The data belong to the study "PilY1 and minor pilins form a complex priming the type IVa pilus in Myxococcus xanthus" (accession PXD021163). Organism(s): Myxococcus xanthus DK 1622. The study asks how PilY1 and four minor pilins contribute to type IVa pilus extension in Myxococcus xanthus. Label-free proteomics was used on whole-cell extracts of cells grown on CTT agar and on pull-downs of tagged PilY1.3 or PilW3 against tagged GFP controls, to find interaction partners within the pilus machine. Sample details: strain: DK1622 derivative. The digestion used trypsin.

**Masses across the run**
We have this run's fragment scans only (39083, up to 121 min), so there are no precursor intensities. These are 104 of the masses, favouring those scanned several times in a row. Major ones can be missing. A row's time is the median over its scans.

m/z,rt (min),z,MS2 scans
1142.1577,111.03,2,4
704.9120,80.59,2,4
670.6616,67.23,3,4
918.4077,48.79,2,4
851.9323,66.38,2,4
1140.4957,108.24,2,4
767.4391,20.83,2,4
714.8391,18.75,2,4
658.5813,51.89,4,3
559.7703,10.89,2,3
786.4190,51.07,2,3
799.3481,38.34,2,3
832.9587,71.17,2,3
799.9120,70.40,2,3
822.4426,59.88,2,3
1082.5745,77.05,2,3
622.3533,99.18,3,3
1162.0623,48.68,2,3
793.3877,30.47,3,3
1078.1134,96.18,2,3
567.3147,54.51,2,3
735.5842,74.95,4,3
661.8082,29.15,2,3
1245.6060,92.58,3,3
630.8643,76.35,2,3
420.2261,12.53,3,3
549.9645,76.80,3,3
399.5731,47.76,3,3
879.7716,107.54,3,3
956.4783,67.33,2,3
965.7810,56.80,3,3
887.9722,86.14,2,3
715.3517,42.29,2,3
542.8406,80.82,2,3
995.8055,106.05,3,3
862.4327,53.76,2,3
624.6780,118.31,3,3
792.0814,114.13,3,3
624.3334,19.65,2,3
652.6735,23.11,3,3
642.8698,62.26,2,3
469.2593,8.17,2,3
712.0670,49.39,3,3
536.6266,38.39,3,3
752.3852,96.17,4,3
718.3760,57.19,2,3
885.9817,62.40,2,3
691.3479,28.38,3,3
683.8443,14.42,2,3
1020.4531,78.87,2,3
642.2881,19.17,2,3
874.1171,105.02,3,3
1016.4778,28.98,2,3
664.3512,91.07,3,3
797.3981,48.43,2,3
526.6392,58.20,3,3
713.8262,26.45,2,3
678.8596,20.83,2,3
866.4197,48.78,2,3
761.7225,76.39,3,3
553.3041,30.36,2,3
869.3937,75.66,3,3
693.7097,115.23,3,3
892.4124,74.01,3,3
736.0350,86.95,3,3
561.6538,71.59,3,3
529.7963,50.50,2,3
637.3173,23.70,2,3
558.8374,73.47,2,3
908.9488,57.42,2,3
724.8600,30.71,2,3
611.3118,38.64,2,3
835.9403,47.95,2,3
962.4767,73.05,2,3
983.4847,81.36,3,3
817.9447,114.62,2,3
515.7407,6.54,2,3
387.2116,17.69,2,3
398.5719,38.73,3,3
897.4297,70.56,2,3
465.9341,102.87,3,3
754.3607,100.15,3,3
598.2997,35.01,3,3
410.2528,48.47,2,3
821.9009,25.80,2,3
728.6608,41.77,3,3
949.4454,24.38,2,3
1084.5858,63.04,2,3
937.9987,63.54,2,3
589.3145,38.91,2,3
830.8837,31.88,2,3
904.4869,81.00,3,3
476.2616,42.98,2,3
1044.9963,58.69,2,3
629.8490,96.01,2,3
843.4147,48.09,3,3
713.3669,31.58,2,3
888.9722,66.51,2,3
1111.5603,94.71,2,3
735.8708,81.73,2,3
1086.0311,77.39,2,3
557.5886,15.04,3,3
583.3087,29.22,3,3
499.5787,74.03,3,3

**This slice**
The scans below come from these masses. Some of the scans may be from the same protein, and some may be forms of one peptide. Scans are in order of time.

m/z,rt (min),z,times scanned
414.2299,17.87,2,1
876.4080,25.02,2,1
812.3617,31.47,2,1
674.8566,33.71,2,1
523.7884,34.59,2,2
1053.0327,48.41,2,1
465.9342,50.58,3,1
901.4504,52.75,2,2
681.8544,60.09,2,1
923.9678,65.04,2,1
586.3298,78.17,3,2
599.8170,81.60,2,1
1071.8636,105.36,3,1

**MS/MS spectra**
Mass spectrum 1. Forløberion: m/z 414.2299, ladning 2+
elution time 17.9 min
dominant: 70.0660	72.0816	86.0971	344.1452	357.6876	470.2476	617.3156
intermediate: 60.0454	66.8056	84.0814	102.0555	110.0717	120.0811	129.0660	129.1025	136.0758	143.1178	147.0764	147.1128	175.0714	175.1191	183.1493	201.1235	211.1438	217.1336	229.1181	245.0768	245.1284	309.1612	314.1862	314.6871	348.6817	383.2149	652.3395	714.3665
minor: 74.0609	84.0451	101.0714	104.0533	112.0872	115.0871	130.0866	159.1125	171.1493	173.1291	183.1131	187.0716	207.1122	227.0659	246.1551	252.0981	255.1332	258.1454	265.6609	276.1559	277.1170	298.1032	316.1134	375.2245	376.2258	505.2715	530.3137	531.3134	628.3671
Peptide call: LPFSHAR
Confidence: confident, 99%
Assignments: imm. S 60.0454 | imm. P 70.0660 | imm. L/I 86.0971 | imm. H 110.0717 | imm. R-NH3 112.0872 | imm. F 120.0811 | y1 175.1191 | a2 183.1493 | b2 211.1438 | internal PF-CO 217.1336 | internal PF 245.1284 | y2 246.1551 | y5++ 309.1612 | y6-H2O++ 348.6817 | y6++ 357.6876 | y3 383.2149 | y4 470.2476 | y5 617.3156 | y6 714.3665

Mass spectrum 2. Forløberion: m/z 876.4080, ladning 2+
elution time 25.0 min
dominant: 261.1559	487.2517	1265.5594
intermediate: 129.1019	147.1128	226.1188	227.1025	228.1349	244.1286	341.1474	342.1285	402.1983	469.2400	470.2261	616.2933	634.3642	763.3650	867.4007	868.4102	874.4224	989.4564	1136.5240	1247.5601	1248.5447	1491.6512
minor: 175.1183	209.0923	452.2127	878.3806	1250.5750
Peptide call: KGTDTGGGTVDFEPENK
Confidence: probable, 90%
Assignments: y1-H2O 129.1019 | y1 147.1128 | internal EP-H2O 209.0923 | internal EP 227.1025 | y2-NH3 244.1286 | y2 261.1559 | internal PEN 341.1474 | b4 402.1983 | y4-H2O 469.2400 | y4-NH3 470.2261 | y4 487.2517 | y5 616.2933 | y6 763.3650 | precursor-H2O++ 867.4007 | b10 874.4224 | y7 878.3806 | b11 989.4564 | b12 1136.5240 | b13-H2O 1247.5601 | b13-NH3 1248.5447 | b13 1265.5594 | b15 1491.6512

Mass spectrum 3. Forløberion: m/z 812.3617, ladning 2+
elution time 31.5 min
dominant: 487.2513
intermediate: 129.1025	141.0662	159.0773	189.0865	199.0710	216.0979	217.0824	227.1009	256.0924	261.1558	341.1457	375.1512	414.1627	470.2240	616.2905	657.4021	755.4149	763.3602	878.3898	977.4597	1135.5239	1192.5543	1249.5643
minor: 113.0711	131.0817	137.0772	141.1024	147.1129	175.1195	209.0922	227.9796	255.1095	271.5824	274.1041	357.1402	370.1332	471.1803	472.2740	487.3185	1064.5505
Against scan 2, this peptide measures about 128.09 Da lighter. Recurring here: that scan's y1, y2, y4, y5, y6 and y7. Moved by the same mass: that scan's b4 to 274.1041 (b3 here).
Peptide call: GTDTGGGTVDFEPENK
Confidence: confident, 99%
Assignments: y1-H2O 129.1025 | a2 131.0817 | b2-H2O 141.0662 | y1 147.1129 | b2 159.0773 | internal TD-CO 189.0865 | internal TD-H2O 199.0710 | internal EP-H2O 209.0922 | internal TGG 216.0979 | internal TD 217.0824 | internal EP 227.1009 | b3-H2O 256.0924 | y2 261.1558 | b3 274.1041 | internal PEN 341.1457 | b4-H2O 357.1402 | b4 375.1512 | b5-H2O 414.1627 | y4-NH3 470.2240 | b6-H2O 471.1803 | y4 487.2513 | y5 616.2905 | y6 763.3602 | y7 878.3898 | y8 977.4597 | y10 1135.5239 | y11 1192.5543 | y12 1249.5643

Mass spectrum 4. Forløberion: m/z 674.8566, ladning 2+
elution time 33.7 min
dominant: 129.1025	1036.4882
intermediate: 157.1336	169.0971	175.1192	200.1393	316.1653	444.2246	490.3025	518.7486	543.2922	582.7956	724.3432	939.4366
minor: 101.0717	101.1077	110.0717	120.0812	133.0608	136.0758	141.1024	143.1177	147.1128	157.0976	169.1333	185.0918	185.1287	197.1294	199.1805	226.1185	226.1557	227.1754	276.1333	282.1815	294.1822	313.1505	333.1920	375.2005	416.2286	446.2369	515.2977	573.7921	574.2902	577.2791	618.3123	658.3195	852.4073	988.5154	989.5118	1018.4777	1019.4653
Peptide call: LAKPSQFMAAER
Confidence: confident, 99%
Assignments: imm. Q 101.0717 | imm. K 101.1077 | imm. F 120.0812 | a2 157.1336 | y1 175.1192 | b2 185.1287 | internal PSQ 313.1505 | y3 375.2005 | y4 446.2369 | y9++ 518.7486 | y10-H2O++ 573.7921 | y5 577.2791 | y10++ 582.7956 | y11++ 618.3123 | y6 724.3432 | y7 852.4073 | y8 939.4366 | y9-H2O 1018.4777 | y9-NH3 1019.4653 | y9 1036.4882

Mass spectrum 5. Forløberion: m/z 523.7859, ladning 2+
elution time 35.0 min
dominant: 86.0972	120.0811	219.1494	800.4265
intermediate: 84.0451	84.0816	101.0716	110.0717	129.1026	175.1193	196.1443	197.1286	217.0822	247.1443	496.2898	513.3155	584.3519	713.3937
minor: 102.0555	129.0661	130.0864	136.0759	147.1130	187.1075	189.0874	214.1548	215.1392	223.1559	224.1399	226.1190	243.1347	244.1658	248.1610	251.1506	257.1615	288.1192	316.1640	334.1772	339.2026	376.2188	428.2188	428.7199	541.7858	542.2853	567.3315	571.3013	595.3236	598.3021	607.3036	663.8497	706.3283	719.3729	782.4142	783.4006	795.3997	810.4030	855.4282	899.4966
Peptide call: FVSEAPQLR
Confidence: confident, 99%
Assignments: imm. E-H2O 84.0451 | imm. L/I 86.0972 | imm. Q 101.0716 | imm. E 102.0555 | imm. F 120.0811 | y1 175.1193 | internal VS 187.1075 | internal SE-CO 189.0874 | internal SE 217.0822 | a2 219.1494 | internal PQ 226.1190 | b2 247.1443 | y4++ 257.1615 | internal SEA 288.1192 | b3-H2O 316.1640 | b3 334.1772 | internal PQL 339.2026 | y4-NH3 496.2898 | y4 513.3155 | y5-NH3 567.3315 | y5 584.3519 | y6 713.3937 | y7-H2O 782.4142 | y7-NH3 783.4006 | y7 800.4265 | b8-NH3 855.4282 | y8 899.4966

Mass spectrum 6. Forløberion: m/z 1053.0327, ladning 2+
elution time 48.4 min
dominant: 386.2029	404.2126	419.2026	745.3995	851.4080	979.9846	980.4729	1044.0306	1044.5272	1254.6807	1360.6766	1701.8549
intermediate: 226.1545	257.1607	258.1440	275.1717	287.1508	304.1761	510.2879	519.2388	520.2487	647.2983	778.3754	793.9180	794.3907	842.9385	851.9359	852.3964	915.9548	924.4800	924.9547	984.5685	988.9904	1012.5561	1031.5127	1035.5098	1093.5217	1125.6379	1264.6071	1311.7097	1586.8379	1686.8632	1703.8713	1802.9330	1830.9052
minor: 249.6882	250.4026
Peptide call: FRDTPKPGILEGFQDEQK
Confidence: confident, 99%
Assignments: internal PK 226.1545 | y2-H2O 257.1607 | y2-NH3 258.1440 | y2 275.1717 | b2-NH3 287.1508 | b2 304.1761 | y3-H2O 386.2029 | y3 404.2126 | b3 419.2026 | internal PGILE 510.2879 | y4 519.2388 | b4 520.2487 | y5 647.2983 | b6 745.3995 | b14++ 793.9180 | b16++ 915.9548 | b17++ 979.9846 | b9 1012.5561 | precursor-H2O++ 1044.0306 | precursor-NH3++ 1044.5272 | y9 1093.5217 | b10 1125.6379 | b11 1254.6807 | b12 1311.7097 | y12 1360.6766 | b14 1586.8379 | y15 1686.8632 | b15 1701.8549 | b16 1830.9052

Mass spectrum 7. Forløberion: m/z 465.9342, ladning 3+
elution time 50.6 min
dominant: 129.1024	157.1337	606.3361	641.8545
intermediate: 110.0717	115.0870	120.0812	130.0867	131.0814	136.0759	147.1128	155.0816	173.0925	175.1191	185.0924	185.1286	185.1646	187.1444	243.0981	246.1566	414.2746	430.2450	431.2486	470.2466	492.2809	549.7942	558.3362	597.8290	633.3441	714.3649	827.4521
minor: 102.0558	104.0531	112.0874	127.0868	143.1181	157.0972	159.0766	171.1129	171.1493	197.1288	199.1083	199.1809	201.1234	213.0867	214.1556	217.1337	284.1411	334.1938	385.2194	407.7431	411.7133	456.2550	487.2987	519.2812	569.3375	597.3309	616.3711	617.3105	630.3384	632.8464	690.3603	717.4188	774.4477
Against scan 1, this peptide measures about 568.34 Da heavier. The peaks in common include that scan's y1, y2, y4, y5 and y6. Shifted by that mass, divided by the ion's charge: that scan's y6++ to 641.8545 (y11++ here).
Peptide call: IALDRLPFSHAR
Confidence: confident, 99%
Assignments: imm. H 110.0717 | imm. R-NH3 112.0874 | imm. F 120.0812 | a2 157.1337 | y1 175.1191 | b2 185.1286 | y2 246.1566 | internal LDR 385.2194 | internal ALDR 456.2550 | y4 470.2466 | y8++ 492.2809 | y9++ 549.7942 | b5 569.3375 | y10-H2O++ 597.3309 | y10++ 606.3361 | y5 617.3105 | y11-H2O++ 632.8464 | y11-NH3++ 633.3441 | y11++ 641.8545 | y6 714.3649 | y7 827.4521

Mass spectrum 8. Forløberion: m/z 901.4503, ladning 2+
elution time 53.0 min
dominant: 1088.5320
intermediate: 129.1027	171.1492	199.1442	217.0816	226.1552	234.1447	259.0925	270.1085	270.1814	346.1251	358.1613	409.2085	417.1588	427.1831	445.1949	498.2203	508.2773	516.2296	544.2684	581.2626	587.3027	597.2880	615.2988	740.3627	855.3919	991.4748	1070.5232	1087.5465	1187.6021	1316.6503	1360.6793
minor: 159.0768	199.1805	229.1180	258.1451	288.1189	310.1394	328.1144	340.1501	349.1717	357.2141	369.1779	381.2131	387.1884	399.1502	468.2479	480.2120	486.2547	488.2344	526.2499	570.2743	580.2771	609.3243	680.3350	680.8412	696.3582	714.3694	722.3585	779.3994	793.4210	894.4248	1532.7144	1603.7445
Peptide call: VVASEEVPPDVVTMNSK at M+1
Confidence: probable, 85%
Alternative assignments: another sequence or form [unlikely, 15%]
Assignments: y1-H2O 129.1027 | a2 171.1492 | b2 199.1442 | y2 234.1447 | internal VAS 258.1451 | internal ASE-H2O 270.1085 | b3 270.1814 | internal ASE 288.1189 | internal PPD 310.1394 | internal SEE-H2O 328.1144 | internal EEV-H2O 340.1501 | internal SEE 346.1251 | b4 357.2141 | internal EEV 358.1613 | internal VASE 387.1884 | internal VPPD 409.2085 | internal ASEE 417.1588 | internal SEEV 445.1949 | b5-H2O 468.2479 | b5 486.2547 | internal PPDVV 508.2773 | y5 580.2771 | a6 587.3027 | b6-H2O 597.2880 | internal PPDVVT 609.3243 | b6 615.2988 | b7-H2O 696.3582 | b7 714.3694 | y10-NH3 1070.5232 | y10 1087.5465

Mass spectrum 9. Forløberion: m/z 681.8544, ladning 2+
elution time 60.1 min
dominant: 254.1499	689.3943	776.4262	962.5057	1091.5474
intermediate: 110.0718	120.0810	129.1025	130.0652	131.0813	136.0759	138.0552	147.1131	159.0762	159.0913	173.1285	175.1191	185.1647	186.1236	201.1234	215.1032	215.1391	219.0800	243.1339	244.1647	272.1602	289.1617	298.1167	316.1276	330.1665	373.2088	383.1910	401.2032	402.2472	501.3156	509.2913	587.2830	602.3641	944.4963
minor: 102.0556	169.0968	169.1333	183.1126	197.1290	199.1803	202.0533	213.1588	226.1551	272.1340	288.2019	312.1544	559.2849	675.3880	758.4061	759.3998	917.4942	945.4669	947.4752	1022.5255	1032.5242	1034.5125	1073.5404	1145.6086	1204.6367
Peptide call: ASLEWSSTVLNR
Confidence: possible, 50%
Alternative assignments: ASIEWSSTVLNR [possible, 50%]
Assignments for the first candidate: imm. E 102.0556 | a2 131.0813 | b2 159.0762 | imm. W 159.0913 | internal SL-CO 173.1285 | y1 175.1191 | internal SL-H2O 183.1126 | internal VL-CO 185.1647 | internal SL 201.1234 | internal VL 213.1588 | internal LE-CO 215.1391 | internal LE 243.1339 | a3 244.1647 | b3-H2O 254.1499 | y2-NH3 272.1340 | b3 272.1602 | y2 289.1617 | internal EW-H2O 298.1167 | internal SLE-H2O 312.1544 | internal EW 316.1276 | internal SLE 330.1665 | a4 373.2088 | b4-H2O 383.1910 | b4 401.2032 | y3 402.2472 | y4 501.3156 | a5 559.2849 | b5 587.2830 | y5 602.3641 | y6 689.3943 | y7-NH3 759.3998 | y7 776.4262 | y8-H2O 944.4963 | y8 962.5057 | y9-H2O 1073.5404 | y9 1091.5474 | y10 1204.6367

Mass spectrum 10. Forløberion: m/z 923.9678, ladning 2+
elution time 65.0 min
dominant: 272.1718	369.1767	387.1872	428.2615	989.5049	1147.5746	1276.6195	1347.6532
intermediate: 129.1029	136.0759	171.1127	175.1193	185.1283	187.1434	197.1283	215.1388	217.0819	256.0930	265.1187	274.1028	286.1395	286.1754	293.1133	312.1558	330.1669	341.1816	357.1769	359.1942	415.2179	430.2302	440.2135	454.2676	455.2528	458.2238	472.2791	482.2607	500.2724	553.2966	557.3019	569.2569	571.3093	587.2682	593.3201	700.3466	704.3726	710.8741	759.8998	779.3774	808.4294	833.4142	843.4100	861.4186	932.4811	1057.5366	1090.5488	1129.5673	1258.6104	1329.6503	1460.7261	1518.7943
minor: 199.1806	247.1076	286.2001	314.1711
Peptide call: IGDTLAEGTGVEFEGVPR
Confidence: confident, 99%
Assignments: b2 171.1127 | y1 175.1193 | internal LA 185.1283 | internal TL-CO 187.1434 | internal VP 197.1283 | internal TL 215.1388 | internal DT 217.0819 | internal GDT-H2O 256.0930 | y2 272.1718 | internal GDT 274.1028 | b3 286.1395 | internal TLA 286.1754 | internal DTL-H2O 312.1558 | internal LAE 314.1711 | internal DTL 330.1669 | a4 359.1942 | b4-H2O 369.1767 | b4 387.1872 | internal TLAE 415.2179 | y4 428.2615 | a5 472.2791 | b5-H2O 482.2607 | b5 500.2724 | b6-H2O 553.2966 | y5 557.3019 | b6 571.3093 | b7 700.3466 | y6 704.3726 | y7 833.4142 | y8 932.4811 | y9 989.5049 | y10 1090.5488 | y11-H2O 1129.5673 | y11 1147.5746 | y12-H2O 1258.6104 | y12 1276.6195 | y13-H2O 1329.6503 | y13 1347.6532 | y14 1460.7261

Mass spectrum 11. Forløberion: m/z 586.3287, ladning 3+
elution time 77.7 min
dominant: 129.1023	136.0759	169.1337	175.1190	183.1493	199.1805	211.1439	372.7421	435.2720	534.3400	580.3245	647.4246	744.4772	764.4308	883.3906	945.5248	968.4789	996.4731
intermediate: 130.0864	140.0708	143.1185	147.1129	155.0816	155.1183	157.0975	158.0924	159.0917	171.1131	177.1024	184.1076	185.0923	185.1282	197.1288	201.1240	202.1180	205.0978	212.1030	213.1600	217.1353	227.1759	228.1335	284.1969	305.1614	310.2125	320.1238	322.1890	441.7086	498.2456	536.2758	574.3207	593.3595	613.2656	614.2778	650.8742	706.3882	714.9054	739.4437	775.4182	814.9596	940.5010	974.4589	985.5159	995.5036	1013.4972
Peptide call: QTVQDRDGLPLVLFR
Confidence: confident, 99%
Assignments: internal GL-CO 143.1185 | y1-NH3 158.0924 | internal GL 171.1131 | y1 175.1190 | internal LP-CO 183.1493 | internal TV 201.1240 | a2 202.1180 | internal LP 211.1439 | b2-H2O 212.1030 | internal LV 213.1600 | internal VQ 228.1335 | y2-NH3 305.1614 | internal PLV 310.2125 | y2 322.1890 | y6++ 372.7421 | y3 435.2720 | b8-H2O++ 441.7086 | b9-H2O++ 498.2456 | y4 534.3400 | precursor-H2O+++ 580.3245 | y10++ 593.3595 | y5 647.4246 | y11++ 650.8742 | y12-NH3++ 706.3882 | y12++ 714.9054 | y6 744.4772 | y13++ 764.4308 | y14++ 814.9596 | b8-NH3 883.3906 | b9-NH3 996.4731 | b9 1013.4972

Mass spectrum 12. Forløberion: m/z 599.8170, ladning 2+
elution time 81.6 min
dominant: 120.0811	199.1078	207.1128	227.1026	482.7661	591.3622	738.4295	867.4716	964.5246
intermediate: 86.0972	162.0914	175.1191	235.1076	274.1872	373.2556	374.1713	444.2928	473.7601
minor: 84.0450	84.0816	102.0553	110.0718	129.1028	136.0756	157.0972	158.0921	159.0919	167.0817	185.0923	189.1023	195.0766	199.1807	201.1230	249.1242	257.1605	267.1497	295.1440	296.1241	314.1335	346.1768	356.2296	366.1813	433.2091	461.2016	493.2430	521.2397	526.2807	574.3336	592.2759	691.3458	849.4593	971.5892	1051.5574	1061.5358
Peptide call: FSPEFFAVVR
Confidence: confident, 99%
Assignments: imm. E-H2O 84.0450 | imm. E 102.0553 | imm. F 120.0811 | internal SP-CO 157.0972 | y1-NH3 158.0921 | internal SP-H2O 167.0817 | y1 175.1191 | internal SP 185.0923 | internal PE-CO 199.1078 | a2 207.1128 | internal PE 227.1026 | b2 235.1076 | y2-NH3 257.1605 | internal FF-CO 267.1497 | y2 274.1872 | internal FF 295.1440 | internal SPE-H2O 296.1241 | internal SPE 314.1335 | y3-NH3 356.2296 | internal FFA 366.1813 | y3 373.2556 | internal PEF 374.1713 | a4 433.2091 | y4 444.2928 | b4 461.2016 | y8-H2O++ 473.7601 | y8++ 482.7661 | internal PEFF 521.2397 | y9++ 526.2807 | y5-NH3 574.3336 | y5 591.3622 | internal PEFFA 592.2759 | internal PEFFAV 691.3458 | y6 738.4295 | y7-H2O 849.4593 | y7 867.4716 | y8 964.5246 | y9 1051.5574

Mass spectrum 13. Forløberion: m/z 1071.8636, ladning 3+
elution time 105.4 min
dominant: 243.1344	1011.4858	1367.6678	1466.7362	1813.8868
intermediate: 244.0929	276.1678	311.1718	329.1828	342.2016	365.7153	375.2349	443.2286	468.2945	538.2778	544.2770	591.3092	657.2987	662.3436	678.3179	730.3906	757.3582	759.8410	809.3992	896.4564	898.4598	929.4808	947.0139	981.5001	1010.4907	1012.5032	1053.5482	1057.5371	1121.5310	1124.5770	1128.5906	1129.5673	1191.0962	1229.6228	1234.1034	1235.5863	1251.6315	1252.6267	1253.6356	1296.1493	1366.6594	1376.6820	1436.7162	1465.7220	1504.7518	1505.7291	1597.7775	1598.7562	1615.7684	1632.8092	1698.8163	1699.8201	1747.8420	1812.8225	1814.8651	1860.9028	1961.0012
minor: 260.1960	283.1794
Peptide call: unidentified
A peptide near this m/z would explain some peaks: LEVSTSESFSSVVLDQQFTAQAQFDHALK (3+), giving b2 243.1344 | y2 260.1960 | b3 342.2016 | y4 468.2945 | y6 730.3906 | y8 929.4808 | y9 1057.5371 | y11 1229.6228 | y13 1504.7518 | y14 1632.8092 | y15 1747.8420

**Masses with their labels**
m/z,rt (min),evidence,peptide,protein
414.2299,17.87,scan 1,LPFSHAR,prfC
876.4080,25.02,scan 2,KGTDTGGGTVDFEPENK,Uncharacterized protein (Q1DAQ8)
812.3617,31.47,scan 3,GTDTGGGTVDFEPENK,Uncharacterized protein (Q1DAQ8)
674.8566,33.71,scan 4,LAKPSQFMAAER,prfC
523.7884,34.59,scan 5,FVSEAPQLR,prfC
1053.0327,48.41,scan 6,FRDTPKPGILEGFQDEQK,Uncharacterized protein (Q1DAQ8)
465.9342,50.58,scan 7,IALDRLPFSHAR,prfC
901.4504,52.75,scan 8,VVASEEVPPDVVTMNSK at M+1,rnk
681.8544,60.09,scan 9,ASLEWSSTVLNR (I or L uncertain),Uncharacterized protein (Q1DAQ8)
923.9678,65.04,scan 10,IGDTLAEGTGVEFEGVPR,prfC
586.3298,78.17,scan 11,QTVQDRDGLPLVLFR,prfC
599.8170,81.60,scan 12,FSPEFFAVVR,prfC
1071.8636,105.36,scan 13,unlabelled,-

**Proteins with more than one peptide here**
- Scans 1, 4, 5, 7, 10, 11 and 12: 7 peptides of Peptide chain release factor 3 (prfC, Q1CZP6). These scans cover residues 342-353, 375-402, 463-474, 493-507 and 524-532 of its 541 residues.
- Scans 2, 3, 6 and 9: 4 peptides of Uncharacterized protein (MXAN_2036, Q1DAQ8). These scans cover residues 60-94 and 121-132 of its 140 residues.